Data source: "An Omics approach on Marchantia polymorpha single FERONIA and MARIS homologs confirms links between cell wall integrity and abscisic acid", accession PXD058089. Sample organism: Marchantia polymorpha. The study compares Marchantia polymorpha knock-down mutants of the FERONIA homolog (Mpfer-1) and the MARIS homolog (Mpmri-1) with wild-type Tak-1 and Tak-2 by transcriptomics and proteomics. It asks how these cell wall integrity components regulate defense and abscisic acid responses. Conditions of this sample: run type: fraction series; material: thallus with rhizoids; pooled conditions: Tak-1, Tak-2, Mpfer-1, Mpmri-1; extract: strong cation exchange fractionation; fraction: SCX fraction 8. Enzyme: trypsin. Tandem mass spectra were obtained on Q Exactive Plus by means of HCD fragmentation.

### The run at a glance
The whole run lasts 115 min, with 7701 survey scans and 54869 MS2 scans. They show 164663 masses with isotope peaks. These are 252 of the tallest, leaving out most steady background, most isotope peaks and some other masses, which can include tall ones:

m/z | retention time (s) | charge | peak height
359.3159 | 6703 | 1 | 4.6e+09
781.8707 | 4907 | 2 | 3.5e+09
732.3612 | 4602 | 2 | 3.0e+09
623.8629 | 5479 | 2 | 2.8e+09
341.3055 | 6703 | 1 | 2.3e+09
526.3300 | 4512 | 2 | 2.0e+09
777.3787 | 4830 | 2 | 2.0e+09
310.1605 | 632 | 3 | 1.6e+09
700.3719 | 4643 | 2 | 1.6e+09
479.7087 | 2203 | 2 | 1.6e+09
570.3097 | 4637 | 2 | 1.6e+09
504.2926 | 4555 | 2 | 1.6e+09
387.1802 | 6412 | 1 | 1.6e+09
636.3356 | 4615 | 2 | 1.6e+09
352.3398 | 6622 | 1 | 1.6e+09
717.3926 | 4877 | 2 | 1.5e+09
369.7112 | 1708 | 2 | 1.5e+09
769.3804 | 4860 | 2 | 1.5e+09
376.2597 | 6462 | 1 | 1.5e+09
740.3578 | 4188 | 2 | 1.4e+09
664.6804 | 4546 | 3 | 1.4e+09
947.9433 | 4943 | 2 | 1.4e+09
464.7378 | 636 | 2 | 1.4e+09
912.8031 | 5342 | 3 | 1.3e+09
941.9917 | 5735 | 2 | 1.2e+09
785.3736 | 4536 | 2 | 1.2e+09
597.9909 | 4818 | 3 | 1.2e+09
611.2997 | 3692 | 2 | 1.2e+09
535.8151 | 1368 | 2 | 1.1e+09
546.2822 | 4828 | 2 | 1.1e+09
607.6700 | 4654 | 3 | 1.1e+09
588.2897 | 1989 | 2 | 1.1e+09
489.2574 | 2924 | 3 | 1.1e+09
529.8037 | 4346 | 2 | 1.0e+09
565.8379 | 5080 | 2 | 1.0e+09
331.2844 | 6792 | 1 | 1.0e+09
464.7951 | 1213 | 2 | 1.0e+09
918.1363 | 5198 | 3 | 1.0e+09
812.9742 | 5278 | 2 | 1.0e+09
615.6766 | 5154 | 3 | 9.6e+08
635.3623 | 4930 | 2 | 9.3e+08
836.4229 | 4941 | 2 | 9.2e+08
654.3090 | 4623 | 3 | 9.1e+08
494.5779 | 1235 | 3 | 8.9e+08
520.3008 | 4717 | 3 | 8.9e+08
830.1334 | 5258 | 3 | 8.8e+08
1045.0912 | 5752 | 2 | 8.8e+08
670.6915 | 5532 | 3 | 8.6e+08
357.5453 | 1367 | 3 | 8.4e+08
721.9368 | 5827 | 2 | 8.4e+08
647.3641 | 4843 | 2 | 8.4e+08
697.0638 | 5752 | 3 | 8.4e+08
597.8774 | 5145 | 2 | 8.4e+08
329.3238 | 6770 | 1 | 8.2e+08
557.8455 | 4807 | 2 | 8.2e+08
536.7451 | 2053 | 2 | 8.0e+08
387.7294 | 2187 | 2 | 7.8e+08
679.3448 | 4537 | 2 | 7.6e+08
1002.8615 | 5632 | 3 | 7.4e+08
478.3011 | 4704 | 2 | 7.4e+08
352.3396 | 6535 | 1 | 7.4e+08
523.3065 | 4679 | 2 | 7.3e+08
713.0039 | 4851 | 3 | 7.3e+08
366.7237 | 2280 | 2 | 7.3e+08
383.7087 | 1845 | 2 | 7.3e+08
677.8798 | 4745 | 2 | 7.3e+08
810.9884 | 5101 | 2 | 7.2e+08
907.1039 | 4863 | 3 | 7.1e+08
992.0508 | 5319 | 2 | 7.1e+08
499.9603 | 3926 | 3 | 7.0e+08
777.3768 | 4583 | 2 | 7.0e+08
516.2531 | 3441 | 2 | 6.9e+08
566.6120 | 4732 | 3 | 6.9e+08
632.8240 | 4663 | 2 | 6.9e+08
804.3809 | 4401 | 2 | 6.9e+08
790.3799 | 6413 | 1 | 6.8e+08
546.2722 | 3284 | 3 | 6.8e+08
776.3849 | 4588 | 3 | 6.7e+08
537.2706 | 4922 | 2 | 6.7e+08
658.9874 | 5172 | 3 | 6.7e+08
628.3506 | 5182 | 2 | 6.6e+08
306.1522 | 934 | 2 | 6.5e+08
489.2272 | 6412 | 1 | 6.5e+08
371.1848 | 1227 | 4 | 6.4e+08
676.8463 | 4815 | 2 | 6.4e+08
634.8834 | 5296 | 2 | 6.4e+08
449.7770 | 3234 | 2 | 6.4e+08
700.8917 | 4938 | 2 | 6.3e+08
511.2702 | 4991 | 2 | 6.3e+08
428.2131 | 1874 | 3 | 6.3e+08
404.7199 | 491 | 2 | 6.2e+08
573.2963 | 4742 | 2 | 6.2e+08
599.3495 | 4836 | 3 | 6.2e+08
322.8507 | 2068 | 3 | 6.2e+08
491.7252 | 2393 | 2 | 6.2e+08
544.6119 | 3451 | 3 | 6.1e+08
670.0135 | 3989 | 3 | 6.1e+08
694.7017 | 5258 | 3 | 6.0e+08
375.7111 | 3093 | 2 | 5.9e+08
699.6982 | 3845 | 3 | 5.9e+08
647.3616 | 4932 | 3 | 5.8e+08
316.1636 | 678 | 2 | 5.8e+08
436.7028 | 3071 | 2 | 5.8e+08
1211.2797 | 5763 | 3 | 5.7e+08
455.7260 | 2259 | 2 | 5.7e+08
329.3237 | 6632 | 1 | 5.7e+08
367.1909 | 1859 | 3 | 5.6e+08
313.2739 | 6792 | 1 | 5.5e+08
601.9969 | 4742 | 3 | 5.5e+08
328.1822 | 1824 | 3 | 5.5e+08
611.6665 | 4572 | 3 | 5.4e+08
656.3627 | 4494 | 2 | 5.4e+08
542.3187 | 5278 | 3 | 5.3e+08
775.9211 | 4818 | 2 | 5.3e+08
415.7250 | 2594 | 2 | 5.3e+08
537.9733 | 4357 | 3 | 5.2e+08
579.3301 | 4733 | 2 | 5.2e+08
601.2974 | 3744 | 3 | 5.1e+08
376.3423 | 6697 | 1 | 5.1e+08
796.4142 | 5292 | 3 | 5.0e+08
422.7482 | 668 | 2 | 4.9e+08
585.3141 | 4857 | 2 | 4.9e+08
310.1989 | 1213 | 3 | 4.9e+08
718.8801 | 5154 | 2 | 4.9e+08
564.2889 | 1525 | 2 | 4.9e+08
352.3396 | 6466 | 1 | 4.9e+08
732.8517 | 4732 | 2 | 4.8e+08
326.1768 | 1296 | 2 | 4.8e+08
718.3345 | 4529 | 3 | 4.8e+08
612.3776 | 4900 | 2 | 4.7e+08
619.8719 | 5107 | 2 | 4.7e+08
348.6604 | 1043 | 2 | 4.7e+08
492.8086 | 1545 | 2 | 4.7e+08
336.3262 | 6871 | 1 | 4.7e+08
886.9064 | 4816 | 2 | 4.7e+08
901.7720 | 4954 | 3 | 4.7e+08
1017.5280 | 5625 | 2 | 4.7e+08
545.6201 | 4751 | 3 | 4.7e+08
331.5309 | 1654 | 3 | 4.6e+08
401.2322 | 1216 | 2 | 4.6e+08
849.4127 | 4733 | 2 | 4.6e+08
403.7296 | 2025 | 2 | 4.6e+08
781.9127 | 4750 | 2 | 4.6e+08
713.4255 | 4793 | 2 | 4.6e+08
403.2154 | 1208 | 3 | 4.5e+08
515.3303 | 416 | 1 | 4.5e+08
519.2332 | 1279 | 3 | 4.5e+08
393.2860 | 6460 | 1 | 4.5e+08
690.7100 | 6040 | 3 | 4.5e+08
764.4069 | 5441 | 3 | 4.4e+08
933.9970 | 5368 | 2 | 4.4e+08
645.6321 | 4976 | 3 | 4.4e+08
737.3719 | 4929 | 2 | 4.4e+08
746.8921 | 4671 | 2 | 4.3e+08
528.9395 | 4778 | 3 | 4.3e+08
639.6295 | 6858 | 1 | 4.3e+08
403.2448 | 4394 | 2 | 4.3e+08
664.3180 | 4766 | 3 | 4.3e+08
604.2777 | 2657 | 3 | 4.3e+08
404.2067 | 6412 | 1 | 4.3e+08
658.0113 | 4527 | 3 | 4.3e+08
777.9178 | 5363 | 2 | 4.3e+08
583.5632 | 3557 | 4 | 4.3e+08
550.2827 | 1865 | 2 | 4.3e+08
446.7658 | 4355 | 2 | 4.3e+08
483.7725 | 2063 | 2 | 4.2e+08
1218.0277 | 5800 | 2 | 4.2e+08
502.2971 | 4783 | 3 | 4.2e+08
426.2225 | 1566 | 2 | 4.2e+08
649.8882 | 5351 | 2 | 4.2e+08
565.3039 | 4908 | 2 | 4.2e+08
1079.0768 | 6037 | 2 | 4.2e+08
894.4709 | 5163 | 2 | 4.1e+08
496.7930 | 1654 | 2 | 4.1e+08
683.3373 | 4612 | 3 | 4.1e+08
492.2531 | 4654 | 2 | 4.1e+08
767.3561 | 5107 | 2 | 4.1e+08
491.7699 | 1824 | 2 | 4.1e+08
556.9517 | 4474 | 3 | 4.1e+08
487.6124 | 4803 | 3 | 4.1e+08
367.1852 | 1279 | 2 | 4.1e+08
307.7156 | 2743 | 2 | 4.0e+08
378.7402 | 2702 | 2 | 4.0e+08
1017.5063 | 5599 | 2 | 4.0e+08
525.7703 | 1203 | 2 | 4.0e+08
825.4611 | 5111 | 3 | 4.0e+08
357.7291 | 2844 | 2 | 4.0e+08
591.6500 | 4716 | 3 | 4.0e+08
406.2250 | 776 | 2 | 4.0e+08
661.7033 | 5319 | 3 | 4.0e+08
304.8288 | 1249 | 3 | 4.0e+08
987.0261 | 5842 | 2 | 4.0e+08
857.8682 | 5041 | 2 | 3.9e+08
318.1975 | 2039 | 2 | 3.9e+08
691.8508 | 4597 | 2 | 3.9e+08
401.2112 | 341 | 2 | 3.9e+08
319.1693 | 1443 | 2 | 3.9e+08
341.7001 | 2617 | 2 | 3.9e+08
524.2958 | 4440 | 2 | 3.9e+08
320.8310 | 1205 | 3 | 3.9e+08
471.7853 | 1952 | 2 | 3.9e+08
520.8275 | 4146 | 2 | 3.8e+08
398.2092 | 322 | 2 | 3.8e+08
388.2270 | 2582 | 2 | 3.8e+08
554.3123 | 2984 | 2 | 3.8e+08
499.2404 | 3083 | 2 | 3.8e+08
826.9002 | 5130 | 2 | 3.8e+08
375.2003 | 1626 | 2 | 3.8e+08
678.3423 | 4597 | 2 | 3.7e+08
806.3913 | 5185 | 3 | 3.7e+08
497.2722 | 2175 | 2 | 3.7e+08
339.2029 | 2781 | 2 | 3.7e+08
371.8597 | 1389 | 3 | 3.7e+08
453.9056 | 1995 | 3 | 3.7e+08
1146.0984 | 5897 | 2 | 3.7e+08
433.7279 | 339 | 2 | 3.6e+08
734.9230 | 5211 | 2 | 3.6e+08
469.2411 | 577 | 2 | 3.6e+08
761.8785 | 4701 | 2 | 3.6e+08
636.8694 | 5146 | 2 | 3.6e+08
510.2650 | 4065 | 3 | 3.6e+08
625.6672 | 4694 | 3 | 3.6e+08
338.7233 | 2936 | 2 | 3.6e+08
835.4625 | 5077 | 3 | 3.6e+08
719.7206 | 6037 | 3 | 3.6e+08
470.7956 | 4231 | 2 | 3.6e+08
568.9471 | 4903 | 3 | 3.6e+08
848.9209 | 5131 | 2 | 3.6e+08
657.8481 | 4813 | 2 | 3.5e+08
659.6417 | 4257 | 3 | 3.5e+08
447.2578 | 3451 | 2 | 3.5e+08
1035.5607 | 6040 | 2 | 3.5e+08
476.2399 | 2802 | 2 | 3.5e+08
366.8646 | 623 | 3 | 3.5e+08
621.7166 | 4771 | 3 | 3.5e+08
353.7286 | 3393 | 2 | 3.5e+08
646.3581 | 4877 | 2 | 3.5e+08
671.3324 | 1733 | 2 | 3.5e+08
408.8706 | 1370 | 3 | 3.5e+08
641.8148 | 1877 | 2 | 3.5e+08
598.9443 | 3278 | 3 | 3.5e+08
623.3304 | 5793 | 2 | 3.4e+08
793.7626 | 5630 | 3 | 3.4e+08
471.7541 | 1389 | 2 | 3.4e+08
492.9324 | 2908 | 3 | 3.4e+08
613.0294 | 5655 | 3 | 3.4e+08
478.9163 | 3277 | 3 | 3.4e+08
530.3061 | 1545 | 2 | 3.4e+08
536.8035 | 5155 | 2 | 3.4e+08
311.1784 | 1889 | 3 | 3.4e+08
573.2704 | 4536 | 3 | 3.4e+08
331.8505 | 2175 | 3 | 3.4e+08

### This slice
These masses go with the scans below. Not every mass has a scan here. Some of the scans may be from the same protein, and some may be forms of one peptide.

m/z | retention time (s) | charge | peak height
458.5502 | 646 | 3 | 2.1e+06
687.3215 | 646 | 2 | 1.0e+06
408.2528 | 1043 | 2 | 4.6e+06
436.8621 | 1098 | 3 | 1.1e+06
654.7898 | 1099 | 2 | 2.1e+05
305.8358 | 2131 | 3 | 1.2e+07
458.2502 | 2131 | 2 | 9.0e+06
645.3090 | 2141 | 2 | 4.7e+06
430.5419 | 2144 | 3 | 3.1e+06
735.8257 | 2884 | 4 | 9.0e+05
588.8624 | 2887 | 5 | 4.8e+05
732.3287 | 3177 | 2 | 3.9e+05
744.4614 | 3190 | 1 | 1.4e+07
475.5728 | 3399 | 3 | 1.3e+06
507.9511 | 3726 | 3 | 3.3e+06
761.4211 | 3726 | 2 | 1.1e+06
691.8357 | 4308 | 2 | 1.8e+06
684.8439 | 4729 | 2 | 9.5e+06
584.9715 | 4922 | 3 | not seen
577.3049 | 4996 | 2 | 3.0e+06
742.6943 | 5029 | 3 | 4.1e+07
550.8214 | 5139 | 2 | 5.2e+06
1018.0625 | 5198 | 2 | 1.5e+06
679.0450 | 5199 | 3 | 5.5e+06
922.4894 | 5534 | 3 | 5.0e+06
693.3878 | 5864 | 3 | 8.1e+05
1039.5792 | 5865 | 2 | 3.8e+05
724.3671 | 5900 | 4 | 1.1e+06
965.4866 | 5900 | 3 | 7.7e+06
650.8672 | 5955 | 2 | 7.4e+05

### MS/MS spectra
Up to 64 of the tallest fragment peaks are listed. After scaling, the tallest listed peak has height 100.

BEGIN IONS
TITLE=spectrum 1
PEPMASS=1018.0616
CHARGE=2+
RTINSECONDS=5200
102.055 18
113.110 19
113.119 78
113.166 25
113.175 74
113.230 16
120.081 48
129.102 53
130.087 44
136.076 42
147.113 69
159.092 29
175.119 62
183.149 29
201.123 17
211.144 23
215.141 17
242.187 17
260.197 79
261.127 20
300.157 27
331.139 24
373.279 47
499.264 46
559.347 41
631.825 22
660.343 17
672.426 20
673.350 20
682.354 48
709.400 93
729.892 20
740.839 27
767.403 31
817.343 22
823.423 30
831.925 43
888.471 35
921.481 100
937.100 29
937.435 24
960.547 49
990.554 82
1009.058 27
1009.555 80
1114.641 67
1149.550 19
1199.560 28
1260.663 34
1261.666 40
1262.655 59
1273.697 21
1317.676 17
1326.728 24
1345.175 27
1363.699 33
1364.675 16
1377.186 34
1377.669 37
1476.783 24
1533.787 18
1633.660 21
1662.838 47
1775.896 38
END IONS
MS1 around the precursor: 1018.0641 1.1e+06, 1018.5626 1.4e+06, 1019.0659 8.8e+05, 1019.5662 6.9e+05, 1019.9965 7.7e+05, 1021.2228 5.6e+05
Labelled peaks: {"147.113": "y1", "260.197": "y2", "373.279": "y3", "559.347": "y5", "672.426": "y6", "1114.641": "y11", "1326.728": "y13", "960.547": "y18^2", "499.264": "b4", "709.400": "b6", "921.481": "b8", "1149.550": "b11", "1262.655": "b12", "631.825": "b12^2", "1363.699": "b13", "682.354": "b13^2", "1476.783": "b14", "1533.787": "b15", "767.403": "b15^2", "1662.838": "b16", "831.925": "b16^2", "1775.896": "b17", "888.471": "b17^2", "129.102": "y1-18", "130.087": "y1-17", "242.187": "y2-18", "673.350": "b13-18^2", "729.892": "b14-18^2", "823.423": "b16-17^2", "201.123": "a2", "1009.058": "parent-18^2", "1009.555": "parent-17^2", "183.149": "int PI-28", "211.144": "int PI", "215.141": "int LT", "300.157": "int LGE", "102.055": "imm. E"}
Best candidate: DINRPIPDGGNLTLGELLK
Confidence: confident
Protein: Phospholipase D (AXG93_492s1150, A0A176W3I9)

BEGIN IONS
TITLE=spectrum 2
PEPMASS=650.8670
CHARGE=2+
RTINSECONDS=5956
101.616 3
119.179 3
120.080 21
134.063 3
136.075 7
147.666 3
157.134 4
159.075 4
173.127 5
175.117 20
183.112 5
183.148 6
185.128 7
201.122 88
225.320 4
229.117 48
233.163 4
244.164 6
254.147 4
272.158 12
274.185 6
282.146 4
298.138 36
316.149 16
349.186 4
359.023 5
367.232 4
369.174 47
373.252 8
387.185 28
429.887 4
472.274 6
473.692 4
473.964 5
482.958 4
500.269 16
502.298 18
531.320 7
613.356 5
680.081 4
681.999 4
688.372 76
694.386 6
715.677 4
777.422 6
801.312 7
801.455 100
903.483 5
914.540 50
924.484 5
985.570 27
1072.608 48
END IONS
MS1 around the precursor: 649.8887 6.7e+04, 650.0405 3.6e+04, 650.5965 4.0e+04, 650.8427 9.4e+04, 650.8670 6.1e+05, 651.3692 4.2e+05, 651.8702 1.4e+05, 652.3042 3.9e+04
Labelled peaks: {"175.117": "y1", "274.185": "y2", "373.252": "y3", "502.298": "y4", "688.372": "y5", "801.455": "y6", "914.540": "y7", "985.570": "y8", "1072.608": "y9", "229.117": "b2", "316.149": "b3", "387.185": "b4", "500.269": "b5", "613.356": "b6", "298.138": "b3-18", "369.174": "b4-18", "201.122": "a2", "472.274": "a5", "157.134": "int AI-28", "159.075": "int SA", "185.128": "int AI", "254.147": "int LSA-18", "272.158": "int LSA"}
Best candidate: DLSAIIWEVVR
Confidence: confident
Protein: CTLH domain-containing protein (AXG93_1923s1270, A0A176VE31)

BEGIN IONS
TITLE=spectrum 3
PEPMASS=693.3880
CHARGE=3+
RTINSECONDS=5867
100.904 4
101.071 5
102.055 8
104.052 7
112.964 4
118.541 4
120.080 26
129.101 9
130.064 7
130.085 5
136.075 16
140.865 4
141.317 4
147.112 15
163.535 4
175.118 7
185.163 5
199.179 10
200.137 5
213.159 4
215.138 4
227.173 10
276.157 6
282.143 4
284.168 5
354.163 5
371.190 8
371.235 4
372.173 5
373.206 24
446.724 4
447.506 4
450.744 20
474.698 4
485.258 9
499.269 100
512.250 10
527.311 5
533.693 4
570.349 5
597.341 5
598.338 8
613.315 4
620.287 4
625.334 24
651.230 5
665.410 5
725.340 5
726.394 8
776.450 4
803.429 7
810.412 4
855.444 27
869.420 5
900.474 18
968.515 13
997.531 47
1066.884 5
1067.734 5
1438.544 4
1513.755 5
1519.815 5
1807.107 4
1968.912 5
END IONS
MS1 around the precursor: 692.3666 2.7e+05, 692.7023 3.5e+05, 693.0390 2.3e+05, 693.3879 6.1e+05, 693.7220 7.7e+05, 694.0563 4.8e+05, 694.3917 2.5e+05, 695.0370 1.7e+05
Labelled peaks: {"147.112": "y1", "276.157": "y2", "373.206": "y3", "803.429": "y7", "900.474": "y8", "450.744": "y8^2", "997.531": "y9", "499.269": "y9^2", "227.173": "b2", "485.258": "b4", "598.338": "b5", "726.394": "b6", "855.444": "b7", "968.515": "b8", "129.101": "y1-18", "130.085": "y1-17", "130.064": "y2-17^2", "199.179": "a2", "570.349": "a5", "282.143": "int PPS", "354.163": "int LEE-18", "371.190": "int ELQ", "372.173": "int LEE", "512.250": "int PPSVM", "625.334": "int PPSVMI", "101.071": "imm. Q", "102.055": "imm. E", "104.052": "imm. M"}
Best candidate: LLEELQELLPPSVMIPEK
Confidence: confident
Protein: CTLH domain-containing protein (AXG93_1923s1270, A0A176VE31)

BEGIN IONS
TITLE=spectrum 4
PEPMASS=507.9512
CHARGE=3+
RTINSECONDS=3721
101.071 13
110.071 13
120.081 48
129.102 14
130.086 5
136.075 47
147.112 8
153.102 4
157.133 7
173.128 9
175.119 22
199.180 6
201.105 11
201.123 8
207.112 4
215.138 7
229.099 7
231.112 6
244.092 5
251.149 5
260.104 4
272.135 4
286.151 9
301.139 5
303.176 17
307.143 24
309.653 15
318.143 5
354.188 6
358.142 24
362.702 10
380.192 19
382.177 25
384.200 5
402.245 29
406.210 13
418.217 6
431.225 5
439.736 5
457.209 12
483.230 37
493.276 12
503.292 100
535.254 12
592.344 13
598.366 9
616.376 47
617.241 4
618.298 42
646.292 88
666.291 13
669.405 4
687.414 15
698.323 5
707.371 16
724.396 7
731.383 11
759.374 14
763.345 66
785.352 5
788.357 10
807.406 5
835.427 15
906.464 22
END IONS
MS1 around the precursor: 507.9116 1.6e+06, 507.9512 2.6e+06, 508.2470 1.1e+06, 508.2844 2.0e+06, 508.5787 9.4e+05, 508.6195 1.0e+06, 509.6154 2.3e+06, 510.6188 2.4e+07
Labelled peaks: {"175.119": "y1", "303.176": "y2", "402.245": "y3", "503.292": "y4", "616.376": "y5", "687.414": "y6", "380.192": "b3", "493.276": "b4", "592.344": "b5", "707.371": "b6", "354.188": "b6^2", "835.427": "b7", "418.217": "b7^2", "906.464": "b8", "286.151": "y2-17", "598.366": "y5-18", "669.405": "y6-18", "215.138": "a2", "101.071": "imm. Q", "110.071": "imm. H"}
Best candidate: LEHLVDQALTVQR
Confidence: confident
Protein: CTLH domain-containing protein (AXG93_1923s1270, A0A176VE31)

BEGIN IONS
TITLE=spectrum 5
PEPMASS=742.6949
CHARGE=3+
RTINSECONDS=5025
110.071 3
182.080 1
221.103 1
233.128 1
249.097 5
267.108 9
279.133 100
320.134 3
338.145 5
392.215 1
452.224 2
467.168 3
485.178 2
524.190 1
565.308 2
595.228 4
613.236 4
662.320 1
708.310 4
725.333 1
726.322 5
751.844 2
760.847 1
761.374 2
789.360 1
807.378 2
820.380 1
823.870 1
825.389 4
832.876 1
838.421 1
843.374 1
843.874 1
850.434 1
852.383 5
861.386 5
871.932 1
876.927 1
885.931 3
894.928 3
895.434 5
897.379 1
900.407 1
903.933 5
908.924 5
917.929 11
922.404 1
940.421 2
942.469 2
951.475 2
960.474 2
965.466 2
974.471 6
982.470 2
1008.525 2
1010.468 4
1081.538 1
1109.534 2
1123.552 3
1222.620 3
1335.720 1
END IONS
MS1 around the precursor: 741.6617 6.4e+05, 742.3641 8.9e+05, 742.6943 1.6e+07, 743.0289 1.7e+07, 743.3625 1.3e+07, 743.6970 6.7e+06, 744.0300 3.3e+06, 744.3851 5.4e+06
Labelled peaks: no ion series assigned
Best candidate: unknown

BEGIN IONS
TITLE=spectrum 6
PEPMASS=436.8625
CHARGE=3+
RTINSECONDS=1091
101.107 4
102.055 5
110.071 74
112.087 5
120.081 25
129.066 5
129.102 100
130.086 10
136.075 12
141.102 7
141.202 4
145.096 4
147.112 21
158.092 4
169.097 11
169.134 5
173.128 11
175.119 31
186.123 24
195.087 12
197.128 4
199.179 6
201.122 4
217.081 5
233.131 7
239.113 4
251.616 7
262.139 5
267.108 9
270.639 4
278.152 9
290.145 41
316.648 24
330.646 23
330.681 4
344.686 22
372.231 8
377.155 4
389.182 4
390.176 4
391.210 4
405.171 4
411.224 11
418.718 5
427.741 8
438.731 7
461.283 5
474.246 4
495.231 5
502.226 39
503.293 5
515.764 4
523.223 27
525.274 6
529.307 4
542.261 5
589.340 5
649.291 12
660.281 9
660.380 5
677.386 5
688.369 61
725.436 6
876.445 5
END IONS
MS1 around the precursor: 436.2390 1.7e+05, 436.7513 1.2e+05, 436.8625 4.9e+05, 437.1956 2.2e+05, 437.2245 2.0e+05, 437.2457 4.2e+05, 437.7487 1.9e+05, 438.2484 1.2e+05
Labelled peaks: {"175.119": "y1", "290.145": "y2", "405.171": "y3", "502.226": "y4", "251.616": "y4^2", "649.291": "y5", "267.108": "b2", "523.223": "b5", "660.281": "b6", "330.646": "b6^2", "158.092": "y1-17", "377.155": "b3-18", "239.113": "a2", "495.231": "a5", "102.055": "imm. E", "110.071": "imm. H", "112.087": "imm. R-17", "120.081": "imm. F"}
Best candidate: HEQGAHFPDDR
Confidence: confident
Protein: Phospholipase D (AXG93_492s1150, A0A176W3I9)

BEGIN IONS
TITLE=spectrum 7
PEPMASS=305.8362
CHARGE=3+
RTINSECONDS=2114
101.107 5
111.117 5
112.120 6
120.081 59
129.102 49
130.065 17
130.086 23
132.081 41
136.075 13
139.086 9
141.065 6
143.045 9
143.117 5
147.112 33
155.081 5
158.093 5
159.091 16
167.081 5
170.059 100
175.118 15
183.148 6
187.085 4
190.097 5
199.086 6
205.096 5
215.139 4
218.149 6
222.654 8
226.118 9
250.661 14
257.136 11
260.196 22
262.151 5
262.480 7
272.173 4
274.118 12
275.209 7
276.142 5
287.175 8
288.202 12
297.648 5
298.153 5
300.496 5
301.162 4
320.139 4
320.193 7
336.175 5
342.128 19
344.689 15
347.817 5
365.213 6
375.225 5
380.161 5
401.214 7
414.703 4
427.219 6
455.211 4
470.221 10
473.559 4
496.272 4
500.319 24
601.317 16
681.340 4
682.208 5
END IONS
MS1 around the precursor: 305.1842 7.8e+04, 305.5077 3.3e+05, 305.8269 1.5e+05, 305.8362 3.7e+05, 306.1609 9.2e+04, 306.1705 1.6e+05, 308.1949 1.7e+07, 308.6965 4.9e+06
Labelled peaks: {"147.112": "y1", "260.196": "y2", "375.225": "y3", "601.317": "y5", "301.162": "y5^2", "365.213": "y6^2", "158.093": "b2^2", "129.102": "y1-18", "130.086": "y1-17", "298.153": "b2-17", "320.139": "b5-17^2", "101.107": "imm. K", "159.091": "imm. W"}
Best candidate: WKPEDIK
Confidence: confident
Protein: 3-hydroxyisobutyryl-CoA hydrolase (AXG93_1587s1180, A0A176WP46)

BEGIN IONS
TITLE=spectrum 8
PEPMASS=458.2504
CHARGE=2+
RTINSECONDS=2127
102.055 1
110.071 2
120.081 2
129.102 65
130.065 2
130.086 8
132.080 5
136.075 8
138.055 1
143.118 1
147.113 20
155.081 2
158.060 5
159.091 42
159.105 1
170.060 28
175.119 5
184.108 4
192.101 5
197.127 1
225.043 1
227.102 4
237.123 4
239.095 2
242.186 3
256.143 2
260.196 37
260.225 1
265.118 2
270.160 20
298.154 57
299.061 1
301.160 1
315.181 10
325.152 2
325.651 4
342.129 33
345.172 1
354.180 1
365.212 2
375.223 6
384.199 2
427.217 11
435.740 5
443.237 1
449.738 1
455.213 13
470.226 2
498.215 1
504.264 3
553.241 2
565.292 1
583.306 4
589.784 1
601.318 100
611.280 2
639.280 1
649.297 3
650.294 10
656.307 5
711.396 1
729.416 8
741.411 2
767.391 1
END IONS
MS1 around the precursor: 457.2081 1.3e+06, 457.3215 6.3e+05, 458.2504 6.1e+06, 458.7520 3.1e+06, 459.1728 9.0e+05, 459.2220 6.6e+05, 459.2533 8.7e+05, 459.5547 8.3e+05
Same neutral mass as scan 7, at another charge and at about the same time. Recurring here: that scan's y1, y2, y3, y5, y5^2 and y6^2.
Labelled peaks: {"147.113": "y1", "260.196": "y2", "375.223": "y3", "504.264": "y4", "601.318": "y5", "301.160": "y5^2", "729.416": "y6", "365.212": "y6^2", "315.181": "b2", "656.307": "b5", "129.102": "y1-18", "130.086": "y1-17", "242.186": "y2-18", "583.306": "y5-18", "711.396": "y6-18", "298.154": "b2-17", "639.280": "b5-17", "449.738": "parent-17^2", "227.102": "int PE", "342.129": "int PED", "455.213": "int PEDI", "470.226": "int KPED", "102.055": "imm. E", "159.091": "imm. W"}
Best candidate: WKPEDIK
Confidence: confident
Protein: 3-hydroxyisobutyryl-CoA hydrolase (AXG93_1587s1180, A0A176WP46)

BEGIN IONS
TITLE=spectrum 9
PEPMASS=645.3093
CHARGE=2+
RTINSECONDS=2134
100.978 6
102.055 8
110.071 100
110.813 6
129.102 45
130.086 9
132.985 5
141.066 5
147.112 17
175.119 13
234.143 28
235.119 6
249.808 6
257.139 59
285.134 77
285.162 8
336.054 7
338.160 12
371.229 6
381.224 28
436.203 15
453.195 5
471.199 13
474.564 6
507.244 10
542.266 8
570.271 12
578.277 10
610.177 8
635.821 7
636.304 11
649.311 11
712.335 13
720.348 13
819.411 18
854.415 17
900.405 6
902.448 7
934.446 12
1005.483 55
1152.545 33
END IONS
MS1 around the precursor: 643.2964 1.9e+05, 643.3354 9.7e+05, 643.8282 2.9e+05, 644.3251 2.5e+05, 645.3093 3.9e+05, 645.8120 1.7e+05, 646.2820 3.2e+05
Labelled peaks: {"147.112": "y1", "234.143": "y2", "436.203": "y4", "507.244": "y5", "578.277": "y6", "649.311": "y7", "720.348": "y8", "819.411": "y9", "934.446": "y10", "1005.483": "y11", "1152.545": "y12", "285.134": "b2", "471.199": "b4", "570.271": "b5", "712.335": "b7", "854.415": "b9", "129.102": "y1-18", "130.086": "y1-17", "338.160": "b3-18", "453.195": "b4-18", "257.139": "a2", "636.304": "parent-18^2", "110.071": "imm. H"}
Best candidate: HFADVAAAASDSK
Confidence: confident
Protein: 3-hydroxyisobutyryl-CoA hydrolase (AXG93_1587s1180, A0A176WP46)

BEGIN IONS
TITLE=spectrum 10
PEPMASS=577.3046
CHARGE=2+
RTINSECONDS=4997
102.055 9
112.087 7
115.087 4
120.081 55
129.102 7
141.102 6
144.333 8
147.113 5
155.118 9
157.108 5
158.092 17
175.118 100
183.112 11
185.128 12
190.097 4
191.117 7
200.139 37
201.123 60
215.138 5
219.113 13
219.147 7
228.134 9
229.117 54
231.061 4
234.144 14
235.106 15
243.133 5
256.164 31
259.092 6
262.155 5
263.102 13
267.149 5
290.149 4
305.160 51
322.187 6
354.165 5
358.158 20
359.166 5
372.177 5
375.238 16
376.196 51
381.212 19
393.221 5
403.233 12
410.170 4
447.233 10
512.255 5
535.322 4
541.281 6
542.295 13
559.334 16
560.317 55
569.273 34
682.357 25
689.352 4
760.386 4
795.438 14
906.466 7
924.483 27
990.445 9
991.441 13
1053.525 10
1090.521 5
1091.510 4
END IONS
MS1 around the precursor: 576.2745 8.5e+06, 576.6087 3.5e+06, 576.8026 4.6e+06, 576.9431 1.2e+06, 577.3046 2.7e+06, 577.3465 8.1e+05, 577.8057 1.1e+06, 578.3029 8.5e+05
Labelled peaks: {"147.113": "y1", "234.144": "y2", "381.212": "y3", "512.255": "y4", "569.273": "y5", "682.357": "y6", "795.438": "y7", "924.483": "y8", "1053.525": "y9", "229.117": "b2", "358.158": "b3", "129.102": "y1-18", "906.466": "y8-18", "201.123": "a2", "354.165": "int EEL-18", "372.177": "int EEL", "102.055": "imm. E", "120.081": "imm. F"}
Best candidate: VEELLGMFSK picked at isotope +1
Confidence: confident
Protein: 3-hydroxyisobutyryl-CoA hydrolase (AXG93_1587s1180, A0A176WP46)

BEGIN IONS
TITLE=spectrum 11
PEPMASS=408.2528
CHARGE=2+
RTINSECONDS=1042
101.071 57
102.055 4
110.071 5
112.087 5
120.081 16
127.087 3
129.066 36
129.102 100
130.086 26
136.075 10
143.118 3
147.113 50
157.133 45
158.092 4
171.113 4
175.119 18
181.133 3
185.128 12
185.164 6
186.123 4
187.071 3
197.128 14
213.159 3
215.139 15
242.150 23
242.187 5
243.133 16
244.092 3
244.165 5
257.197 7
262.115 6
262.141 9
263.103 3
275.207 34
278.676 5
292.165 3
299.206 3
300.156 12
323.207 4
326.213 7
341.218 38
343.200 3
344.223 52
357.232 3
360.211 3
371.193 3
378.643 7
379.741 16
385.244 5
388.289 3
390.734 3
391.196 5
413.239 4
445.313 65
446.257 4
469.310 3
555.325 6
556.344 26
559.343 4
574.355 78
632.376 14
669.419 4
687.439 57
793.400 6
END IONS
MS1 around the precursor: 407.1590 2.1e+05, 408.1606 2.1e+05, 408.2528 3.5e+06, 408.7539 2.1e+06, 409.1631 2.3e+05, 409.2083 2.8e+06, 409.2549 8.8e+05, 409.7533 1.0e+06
Labelled peaks: {"147.113": "y1", "275.207": "y2", "388.289": "y3", "445.313": "y4", "574.355": "y5", "687.439": "y6", "344.223": "y6^2", "379.741": "y7^2", "129.066": "b2", "242.150": "b3", "371.193": "b4", "129.102": "y1-18", "130.086": "y1-17", "257.197": "y2-18", "556.344": "y5-18", "278.676": "y5-18^2", "101.071": "a2", "343.200": "a4", "143.118": "int GI-28", "157.133": "int AL-28", "171.113": "int GI", "185.128": "int AL", "187.071": "int EG", "215.139": "int LE-28", "242.187": "int IK", "243.133": "int LE", "299.206": "int GIK", "300.156": "int LEG", "413.239": "int LEGI", "102.055": "imm. E"}
Best candidate: GALEGIKK
Confidence: confident
Protein: 3-hydroxyisobutyryl-CoA hydrolase (AXG93_1587s1180, A0A176WP46)

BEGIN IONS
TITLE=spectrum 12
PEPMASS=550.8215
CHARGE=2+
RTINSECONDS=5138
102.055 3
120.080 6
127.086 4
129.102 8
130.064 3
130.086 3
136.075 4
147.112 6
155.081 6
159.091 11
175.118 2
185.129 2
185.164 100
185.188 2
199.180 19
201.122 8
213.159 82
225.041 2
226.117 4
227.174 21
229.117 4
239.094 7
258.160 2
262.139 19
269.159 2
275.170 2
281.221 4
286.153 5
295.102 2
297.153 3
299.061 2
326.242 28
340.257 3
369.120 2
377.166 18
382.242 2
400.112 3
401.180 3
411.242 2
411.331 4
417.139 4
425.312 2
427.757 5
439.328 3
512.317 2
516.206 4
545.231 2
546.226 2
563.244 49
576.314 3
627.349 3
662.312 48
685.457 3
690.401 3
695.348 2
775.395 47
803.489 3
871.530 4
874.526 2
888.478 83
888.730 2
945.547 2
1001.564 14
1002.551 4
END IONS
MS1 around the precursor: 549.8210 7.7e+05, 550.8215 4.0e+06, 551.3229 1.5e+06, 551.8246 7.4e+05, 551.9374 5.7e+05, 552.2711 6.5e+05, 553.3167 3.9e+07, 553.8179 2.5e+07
Labelled peaks: {"147.112": "y1", "262.139": "y2", "377.166": "y3", "563.244": "y4", "662.312": "y5", "775.395": "y6", "888.478": "y7", "1001.564": "y8", "213.159": "b2", "326.242": "b3", "439.328": "b4", "129.102": "y1-18", "130.086": "y1-17", "545.231": "y4-18", "185.164": "a2", "411.331": "a4", "199.180": "int LL-28", "227.174": "int LL", "258.160": "int VW-28", "286.153": "int VW", "340.257": "int LLL", "401.180": "int VWD", "417.139": "int WDD", "512.317": "int LLVW", "516.206": "int VWDD", "159.091": "imm. W"}
Best candidate: VLLLVWDDK
Confidence: confident
Protein: Phospholipase D (AXG93_492s1150, A0A176W3I9)

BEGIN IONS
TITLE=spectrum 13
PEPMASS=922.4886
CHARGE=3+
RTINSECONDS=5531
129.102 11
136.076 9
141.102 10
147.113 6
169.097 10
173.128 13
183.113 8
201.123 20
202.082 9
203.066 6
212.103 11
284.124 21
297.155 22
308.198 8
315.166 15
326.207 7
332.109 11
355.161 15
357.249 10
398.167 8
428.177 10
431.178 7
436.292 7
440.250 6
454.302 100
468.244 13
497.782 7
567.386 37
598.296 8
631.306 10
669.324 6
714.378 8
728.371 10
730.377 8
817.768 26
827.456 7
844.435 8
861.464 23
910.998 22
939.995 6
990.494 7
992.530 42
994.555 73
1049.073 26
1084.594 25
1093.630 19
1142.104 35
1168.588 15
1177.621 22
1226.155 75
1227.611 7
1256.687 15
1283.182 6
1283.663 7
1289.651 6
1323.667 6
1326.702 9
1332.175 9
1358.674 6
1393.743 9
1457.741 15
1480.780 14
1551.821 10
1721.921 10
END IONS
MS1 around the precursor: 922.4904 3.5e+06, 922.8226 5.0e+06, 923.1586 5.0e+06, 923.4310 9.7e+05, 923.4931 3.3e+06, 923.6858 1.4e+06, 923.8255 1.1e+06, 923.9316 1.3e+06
Labelled peaks: {"147.113": "y1", "357.249": "y3", "454.302": "y4", "567.386": "y5", "994.555": "y9", "497.782": "y9^2", "1093.630": "y10", "1256.687": "y11", "1393.743": "y12", "1480.780": "y13", "1551.821": "y14", "1721.921": "y16", "861.464": "y16^2", "910.998": "y17^2", "992.530": "y18^2", "1049.073": "y19^2", "1084.594": "y20^2", "1142.104": "y21^2", "1177.621": "y22^2", "1226.155": "y23^2", "817.768": "y23^3", "1283.182": "y24^2", "201.123": "b2", "315.166": "b3", "669.324": "b7", "129.102": "y1-18", "436.292": "y4-18", "440.250": "y8-18^2", "183.113": "b2-18", "297.155": "b3-18", "173.128": "a2", "141.102": "int PA-28", "169.097": "int PA", "202.082": "int SN", "212.103": "int NP", "284.124": "int PAD", "308.198": "int LPP", "355.161": "int PADA", "398.167": "int NPAD", "428.177": "int PSQD", "468.244": "int PADAL", "631.306": "int PADALY", "136.076": "imm. Y"}
Best candidate: ISNPADALYVGLASHYVPSQDLPPLK
Confidence: confident
Protein: 3-hydroxyisobutyryl-CoA hydrolase (AXG93_1587s1180, A0A176WP46)

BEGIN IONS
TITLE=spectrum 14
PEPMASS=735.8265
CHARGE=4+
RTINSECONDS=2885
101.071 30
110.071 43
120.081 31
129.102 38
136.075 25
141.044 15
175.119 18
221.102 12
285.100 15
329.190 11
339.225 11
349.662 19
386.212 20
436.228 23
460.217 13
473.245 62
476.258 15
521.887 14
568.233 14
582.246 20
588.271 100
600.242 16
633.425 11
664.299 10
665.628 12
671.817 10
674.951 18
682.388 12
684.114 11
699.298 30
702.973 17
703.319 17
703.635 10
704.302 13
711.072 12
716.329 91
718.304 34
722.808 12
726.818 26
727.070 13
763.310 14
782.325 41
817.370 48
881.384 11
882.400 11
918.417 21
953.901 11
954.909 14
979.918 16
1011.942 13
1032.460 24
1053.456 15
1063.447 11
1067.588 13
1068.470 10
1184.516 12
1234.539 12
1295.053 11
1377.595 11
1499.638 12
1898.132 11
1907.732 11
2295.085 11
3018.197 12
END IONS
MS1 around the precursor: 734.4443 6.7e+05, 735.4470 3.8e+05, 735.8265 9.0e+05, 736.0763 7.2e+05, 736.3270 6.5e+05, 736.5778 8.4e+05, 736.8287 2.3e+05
Labelled peaks: {"175.119": "y1", "329.190": "y3", "386.212": "y4", "473.245": "y5", "588.271": "y6", "716.329": "y7", "817.370": "y8", "918.417": "y9", "1032.460": "y10", "285.100": "b2", "600.242": "b5", "763.310": "b6", "568.233": "b9^2", "718.304": "b11^2", "782.325": "b12^2", "521.887": "b12^3", "881.384": "b14^2", "954.909": "b15^2", "1011.942": "b16^2", "674.951": "b16^3", "1234.539": "b20^2", "699.298": "y7-17", "349.662": "y7-18^2", "221.102": "b2-64", "1053.456": "b17-18^2", "460.217": "int PTFN", "101.071": "imm. Q", "110.071": "imm. H", "120.081": "imm. F", "136.075": "imm. Y"}
Best candidate: HM[Oxidation]DTVYKEDYHQPTFNTTQDSGGPR
Confidence: confident
Protein: Phospholipase D (AXG93_492s1150, A0A176W3I9)

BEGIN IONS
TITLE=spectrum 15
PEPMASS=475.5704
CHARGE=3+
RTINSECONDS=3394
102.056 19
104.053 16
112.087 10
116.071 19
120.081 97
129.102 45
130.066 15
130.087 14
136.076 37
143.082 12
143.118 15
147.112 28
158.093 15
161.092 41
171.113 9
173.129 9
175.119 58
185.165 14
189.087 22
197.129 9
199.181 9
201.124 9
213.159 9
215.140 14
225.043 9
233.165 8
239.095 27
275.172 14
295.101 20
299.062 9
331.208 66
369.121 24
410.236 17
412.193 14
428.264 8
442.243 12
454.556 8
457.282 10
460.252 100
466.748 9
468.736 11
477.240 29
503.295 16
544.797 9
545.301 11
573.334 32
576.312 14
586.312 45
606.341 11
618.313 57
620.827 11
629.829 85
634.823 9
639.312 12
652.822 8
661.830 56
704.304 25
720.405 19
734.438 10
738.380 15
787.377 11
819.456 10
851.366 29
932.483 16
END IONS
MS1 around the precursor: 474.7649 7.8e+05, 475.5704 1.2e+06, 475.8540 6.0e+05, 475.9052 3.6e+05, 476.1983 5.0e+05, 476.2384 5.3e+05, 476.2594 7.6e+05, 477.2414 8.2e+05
Labelled peaks: {"175.119": "y1", "331.208": "y3", "460.252": "y4", "573.334": "y5", "720.405": "y6", "932.483": "y8", "466.748": "y8^2", "544.797": "y9^2", "618.313": "y10^2", "661.830": "y11^2", "189.087": "b2", "704.304": "b6", "851.366": "b7", "158.093": "y1-17", "442.243": "y4-18", "586.312": "y10-64^2", "629.829": "y11-64^2", "652.822": "y11-18^2", "787.377": "b7-64", "161.092": "a2", "102.056": "imm. E", "104.053": "imm. M", "112.087": "imm. R-17", "120.081": "imm. F", "545.301": "y9^2 isotope"}
Best candidate: TSM[Oxidation]RPDFLEGVR picked at isotope +1
Confidence: confident
Protein: 3-hydroxyisobutyryl-CoA hydrolase (AXG93_1587s1180, A0A176WP46)

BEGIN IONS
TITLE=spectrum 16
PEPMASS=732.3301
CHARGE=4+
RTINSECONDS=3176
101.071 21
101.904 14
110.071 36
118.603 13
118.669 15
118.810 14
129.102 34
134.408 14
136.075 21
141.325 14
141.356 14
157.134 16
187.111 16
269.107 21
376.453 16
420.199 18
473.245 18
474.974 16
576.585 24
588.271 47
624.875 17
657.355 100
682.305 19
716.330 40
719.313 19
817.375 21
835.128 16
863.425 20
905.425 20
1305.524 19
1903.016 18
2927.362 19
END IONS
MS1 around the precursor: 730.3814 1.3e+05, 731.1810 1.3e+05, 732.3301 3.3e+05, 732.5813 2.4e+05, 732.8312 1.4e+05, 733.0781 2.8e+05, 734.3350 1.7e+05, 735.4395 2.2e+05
Labelled peaks: {"473.245": "y5", "588.271": "y6", "716.330": "y7", "817.375": "y8", "269.107": "b2", "101.071": "imm. Q", "110.071": "imm. H", "136.075": "imm. Y"}
Best candidate: HMDTVYKEDYHQPTFNTTQDSGGPR picked at isotope +2
Confidence: tentative
Protein: Phospholipase D (AXG93_492s1150, A0A176W3I9), if the peptide is right

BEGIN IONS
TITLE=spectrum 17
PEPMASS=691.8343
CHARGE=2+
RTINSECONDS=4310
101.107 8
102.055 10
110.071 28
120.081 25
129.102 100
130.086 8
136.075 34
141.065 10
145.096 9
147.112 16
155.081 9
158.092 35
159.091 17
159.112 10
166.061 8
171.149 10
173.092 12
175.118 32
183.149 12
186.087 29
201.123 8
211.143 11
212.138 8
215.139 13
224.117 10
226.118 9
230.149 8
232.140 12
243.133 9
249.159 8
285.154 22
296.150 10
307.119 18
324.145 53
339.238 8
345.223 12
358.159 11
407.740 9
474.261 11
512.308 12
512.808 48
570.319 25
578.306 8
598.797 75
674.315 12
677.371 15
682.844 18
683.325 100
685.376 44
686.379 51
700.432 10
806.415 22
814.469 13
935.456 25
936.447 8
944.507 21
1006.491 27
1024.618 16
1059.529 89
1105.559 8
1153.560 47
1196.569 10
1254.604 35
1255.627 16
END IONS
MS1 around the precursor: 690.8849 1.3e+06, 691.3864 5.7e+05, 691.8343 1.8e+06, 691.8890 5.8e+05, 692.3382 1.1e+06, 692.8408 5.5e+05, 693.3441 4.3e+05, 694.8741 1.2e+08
Labelled peaks: {"175.118": "y1", "232.140": "y2", "345.223": "y3", "474.261": "y4", "700.432": "y6", "944.507": "y8", "1059.529": "y9", "598.797": "y10^2", "324.145": "b2", "158.092": "y1-17", "570.319": "y5-17", "296.150": "a2", "683.325": "parent-17^2", "358.159": "int DEL", "102.055": "imm. E", "110.071": "imm. H", "159.091": "imm. W"}
Best candidate: WHDDELIEIGR
Confidence: fairly confident
Protein: Phospholipase D (AXG93_492s1150, A0A176W3I9)
Likely interfering peptide: KTFAEEVNAAFR (2+, m/z 691.86): b2 230.149, y5 578.306, y6 677.371, y7 806.415, y8 935.456, y9 1006.491, y10 1153.560, y11 1254.604

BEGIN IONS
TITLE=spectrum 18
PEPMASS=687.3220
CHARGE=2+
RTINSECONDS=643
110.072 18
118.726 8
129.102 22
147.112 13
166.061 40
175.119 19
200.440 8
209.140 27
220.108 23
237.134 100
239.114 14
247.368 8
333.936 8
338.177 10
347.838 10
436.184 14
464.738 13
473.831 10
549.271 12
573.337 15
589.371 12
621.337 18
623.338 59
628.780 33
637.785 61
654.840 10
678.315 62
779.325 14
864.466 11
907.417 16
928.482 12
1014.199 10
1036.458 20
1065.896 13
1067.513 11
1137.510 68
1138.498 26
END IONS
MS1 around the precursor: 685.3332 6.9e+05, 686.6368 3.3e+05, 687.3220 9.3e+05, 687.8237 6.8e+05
Labelled peaks: {"147.112": "y1", "436.184": "y3", "549.271": "y4", "779.325": "y6", "907.417": "y7", "1036.458": "y8", "1137.510": "y9", "637.785": "y10^2", "237.134": "b2", "338.177": "b3", "129.102": "y1-18", "628.780": "y10-18^2", "209.140": "a2", "678.315": "parent-18^2", "239.114": "int HT", "110.072": "imm. H"}
Best candidate: VHTEKDDIC[Carbamidomethyl]EK
Confidence: confident
Protein: MD-2-related lipid-recognition domain-containing protein (AXG93_3918s1030, A0A176WJL9)

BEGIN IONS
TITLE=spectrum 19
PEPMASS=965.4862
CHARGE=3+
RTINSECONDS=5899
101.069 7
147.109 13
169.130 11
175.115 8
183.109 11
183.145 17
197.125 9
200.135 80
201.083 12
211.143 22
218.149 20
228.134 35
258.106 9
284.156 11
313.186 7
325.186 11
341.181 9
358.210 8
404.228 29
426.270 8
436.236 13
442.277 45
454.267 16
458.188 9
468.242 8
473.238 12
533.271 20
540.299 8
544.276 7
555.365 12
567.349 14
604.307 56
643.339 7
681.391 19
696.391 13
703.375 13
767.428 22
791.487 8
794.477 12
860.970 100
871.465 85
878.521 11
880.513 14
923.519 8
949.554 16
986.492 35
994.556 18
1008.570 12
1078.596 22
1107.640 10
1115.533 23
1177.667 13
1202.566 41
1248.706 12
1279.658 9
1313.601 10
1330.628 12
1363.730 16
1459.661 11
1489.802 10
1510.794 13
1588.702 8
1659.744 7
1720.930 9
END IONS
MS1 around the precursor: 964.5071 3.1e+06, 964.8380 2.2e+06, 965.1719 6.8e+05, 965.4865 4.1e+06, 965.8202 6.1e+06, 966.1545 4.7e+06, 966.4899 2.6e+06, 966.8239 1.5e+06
Labelled peaks: {"218.149": "y2", "404.228": "y3", "533.271": "y4", "604.307": "y5", "703.375": "y6", "871.465": "y8", "436.236": "y8^2", "986.492": "y9", "1115.533": "y10", "1202.566": "y11", "1330.628": "y12", "1459.661": "y13", "1588.702": "y14", "1659.744": "y15", "228.134": "b2", "325.186": "b3", "681.391": "b7", "794.477": "b8", "923.519": "b9", "994.556": "b10", "1107.640": "b11", "1313.601": "y12-17", "211.143": "int LP", "258.106": "int EQ", "313.186": "int ALQ", "341.181": "int PVSG", "454.267": "int PVSGI", "458.188": "int QAEE", "468.242": "int PAVAE", "567.349": "int PVSGII"}
Best candidate: NLPVSGIIEALQAEEQSEDPAVAEWAK
Confidence: confident
Protein: 3-hydroxyisobutyryl-CoA hydrolase (AXG93_1587s1180, A0A176WP46)

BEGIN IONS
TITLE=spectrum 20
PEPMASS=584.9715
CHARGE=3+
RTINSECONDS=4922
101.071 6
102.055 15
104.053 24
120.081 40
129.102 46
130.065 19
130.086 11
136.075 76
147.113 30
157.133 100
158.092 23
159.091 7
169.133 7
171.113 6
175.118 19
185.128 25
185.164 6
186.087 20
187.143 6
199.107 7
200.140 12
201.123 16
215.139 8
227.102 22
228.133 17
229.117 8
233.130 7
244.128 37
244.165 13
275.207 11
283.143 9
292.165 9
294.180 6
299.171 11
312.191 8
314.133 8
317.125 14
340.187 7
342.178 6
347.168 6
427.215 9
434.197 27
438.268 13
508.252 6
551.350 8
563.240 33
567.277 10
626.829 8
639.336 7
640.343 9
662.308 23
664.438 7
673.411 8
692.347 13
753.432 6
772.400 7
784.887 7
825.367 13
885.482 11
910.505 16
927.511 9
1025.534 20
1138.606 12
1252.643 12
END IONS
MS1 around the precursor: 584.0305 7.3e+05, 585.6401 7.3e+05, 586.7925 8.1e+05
Labelled peaks: {"147.113": "y1", "275.207": "y2", "438.268": "y3", "551.350": "y4", "664.438": "y5", "910.505": "y7", "1025.534": "y8", "1138.606": "y9", "1252.643": "y10", "626.829": "y10^2", "692.347": "y11^2", "784.887": "y13^2", "185.128": "b2", "299.171": "b3", "129.102": "y1-18", "130.086": "y1-17", "157.133": "a2", "317.125": "int NAM", "104.053": "imm. M", "136.075": "imm. Y"}
Best candidate: ALNAMNLDMDIIYKK
Confidence: confident
Protein: 3-hydroxyisobutyryl-CoA hydrolase (AXG93_1587s1180, A0A176WP46)

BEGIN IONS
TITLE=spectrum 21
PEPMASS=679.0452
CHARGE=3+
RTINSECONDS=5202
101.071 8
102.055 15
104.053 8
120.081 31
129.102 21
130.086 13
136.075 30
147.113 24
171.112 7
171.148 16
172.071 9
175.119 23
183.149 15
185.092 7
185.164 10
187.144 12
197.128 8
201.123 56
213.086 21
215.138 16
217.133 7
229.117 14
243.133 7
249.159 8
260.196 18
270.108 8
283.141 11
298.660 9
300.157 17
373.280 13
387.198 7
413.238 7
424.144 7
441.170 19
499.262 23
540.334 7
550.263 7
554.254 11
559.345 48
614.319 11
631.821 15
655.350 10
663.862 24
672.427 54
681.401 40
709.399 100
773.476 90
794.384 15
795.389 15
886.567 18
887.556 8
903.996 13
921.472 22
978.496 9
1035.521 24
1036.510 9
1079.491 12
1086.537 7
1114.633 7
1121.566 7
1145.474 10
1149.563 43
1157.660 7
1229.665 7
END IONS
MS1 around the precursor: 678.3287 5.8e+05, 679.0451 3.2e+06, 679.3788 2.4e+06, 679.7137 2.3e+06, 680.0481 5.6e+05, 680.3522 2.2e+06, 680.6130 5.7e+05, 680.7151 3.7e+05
The same neutral mass as scan 1, in a different charge state and at about the same time. The peaks in common include that scan's b11, b12^2, y1, y2, y3, y5, y6 and y11.
Labelled peaks: {"147.113": "y1", "260.196": "y2", "373.280": "y3", "187.144": "y3^2", "559.345": "y5", "672.427": "y6", "773.476": "y7", "886.567": "y8", "1114.633": "y11", "1229.665": "y12", "663.862": "y13^2", "903.996": "y17^2", "229.117": "b2", "499.262": "b4", "298.660": "b5^2", "709.399": "b6", "921.472": "b8", "978.496": "b9", "1035.521": "b10", "1149.563": "b11", "631.821": "b12^2", "129.102": "y1-18", "130.086": "y1-17", "655.350": "y13-17^2", "201.123": "a2", "681.401": "a6", "1121.566": "a11", "171.112": "int LG", "172.071": "int GN", "185.092": "int PD-28", "197.128": "int LT-18", "213.086": "int PD", "215.138": "int LT", "243.133": "int EL", "270.108": "int PDG", "300.157": "int LGE", "413.238": "int LGEL", "441.170": "int PDGGN", "554.254": "int PDGGNL", "102.055": "imm. E"}
Best candidate: DINRPIPDGGNLTLGELLK
Confidence: confident
Protein: Phospholipase D (AXG93_492s1150, A0A176W3I9)

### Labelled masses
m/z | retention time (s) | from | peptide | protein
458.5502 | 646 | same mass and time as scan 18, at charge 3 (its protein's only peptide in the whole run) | VHTEKDDIC[Carbamidomethyl]EK | MD-2-related lipid-recognition domain-containing protein (A0A176WJL9) (rests on one peptide)
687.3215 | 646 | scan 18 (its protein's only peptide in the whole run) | VHTEKDDIC[Carbamidomethyl]EK | MD-2-related lipid-recognition domain-containing protein (A0A176WJL9) (rests on one peptide)
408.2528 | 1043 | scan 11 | GALEGIKK | 3-hydroxyisobutyryl-CoA hydrolase (A0A176WP46)
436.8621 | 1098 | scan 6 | HEQGAHFPDDR | Phospholipase D (A0A176W3I9)
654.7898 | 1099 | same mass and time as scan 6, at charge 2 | HEQGAHFPDDR | Phospholipase D (A0A176W3I9)
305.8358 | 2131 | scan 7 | WKPEDIK | 3-hydroxyisobutyryl-CoA hydrolase (A0A176WP46)
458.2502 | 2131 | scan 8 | WKPEDIK | 3-hydroxyisobutyryl-CoA hydrolase (A0A176WP46)
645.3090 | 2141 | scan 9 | HFADVAAAASDSK | 3-hydroxyisobutyryl-CoA hydrolase (A0A176WP46)
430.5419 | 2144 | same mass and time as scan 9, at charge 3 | HFADVAAAASDSK | 3-hydroxyisobutyryl-CoA hydrolase (A0A176WP46)
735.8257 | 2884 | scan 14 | HM[Oxidation]DTVYKEDYHQPTFNTTQDSGGPR | Phospholipase D (A0A176W3I9)
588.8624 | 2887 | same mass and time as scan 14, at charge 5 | HM[Oxidation]DTVYKEDYHQPTFNTTQDSGGPR | Phospholipase D (A0A176W3I9)
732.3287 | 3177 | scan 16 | HMDTVYKEDYHQPTFNTTQDSGGPR picked at isotope +2 (uncertain) | Phospholipase D (A0A176W3I9), if the peptide is right
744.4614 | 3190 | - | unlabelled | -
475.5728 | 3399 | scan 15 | TSM[Oxidation]RPDFLEGVR picked at isotope +1 | 3-hydroxyisobutyryl-CoA hydrolase (A0A176WP46)
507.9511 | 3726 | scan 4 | LEHLVDQALTVQR | CTLH domain-containing protein (A0A176VE31)
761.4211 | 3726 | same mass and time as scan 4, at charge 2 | LEHLVDQALTVQR | CTLH domain-containing protein (A0A176VE31)
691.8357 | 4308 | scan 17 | WHDDELIEIGR | Phospholipase D (A0A176W3I9)
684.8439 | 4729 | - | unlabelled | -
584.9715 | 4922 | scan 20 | ALNAMNLDMDIIYKK | 3-hydroxyisobutyryl-CoA hydrolase (A0A176WP46)
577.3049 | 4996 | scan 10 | VEELLGMFSK picked at isotope +1 | 3-hydroxyisobutyryl-CoA hydrolase (A0A176WP46)
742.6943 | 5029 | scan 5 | unlabelled | -
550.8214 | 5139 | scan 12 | VLLLVWDDK | Phospholipase D (A0A176W3I9)
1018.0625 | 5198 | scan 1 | DINRPIPDGGNLTLGELLK | Phospholipase D (A0A176W3I9)
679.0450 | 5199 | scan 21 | DINRPIPDGGNLTLGELLK | Phospholipase D (A0A176W3I9)
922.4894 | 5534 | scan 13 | ISNPADALYVGLASHYVPSQDLPPLK | 3-hydroxyisobutyryl-CoA hydrolase (A0A176WP46)
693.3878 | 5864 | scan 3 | LLEELQELLPPSVMIPEK | CTLH domain-containing protein (A0A176VE31)
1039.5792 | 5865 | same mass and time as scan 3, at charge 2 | LLEELQELLPPSVMIPEK | CTLH domain-containing protein (A0A176VE31)
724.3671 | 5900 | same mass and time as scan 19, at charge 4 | NLPVSGIIEALQAEEQSEDPAVAEWAK | 3-hydroxyisobutyryl-CoA hydrolase (A0A176WP46)
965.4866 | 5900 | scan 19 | NLPVSGIIEALQAEEQSEDPAVAEWAK | 3-hydroxyisobutyryl-CoA hydrolase (A0A176WP46)
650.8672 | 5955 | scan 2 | DLSAIIWEVVR | CTLH domain-containing protein (A0A176VE31)

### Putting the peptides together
- Scans 1, 6, 12, 14, 17 and 21: 5 peptides of Phospholipase D (AXG93_492s1150, A0A176W3I9). These scans cover residues 16-26, 321-339, 348-356, 455-479 and 511-521 of its 895 residues. Scan 16 may belong here too.
- Scans 2, 3 and 4: 3 peptides of CTLH domain-containing protein (AXG93_1923s1270, A0A176VE31). These scans cover residues 200-217, 219-231 and 290-300 of its 593 residues.
- Scans 7, 8, 9, 10, 11, 13, 15, 19 and 20: 8 peptides of 3-hydroxyisobutyryl-CoA hydrolase (AXG93_1587s1180, A0A176WP46). These scans cover residues 34-48, 184-209, 225-234, 256-290, 302-314, 334-345 and 357-363 of its 384 residues.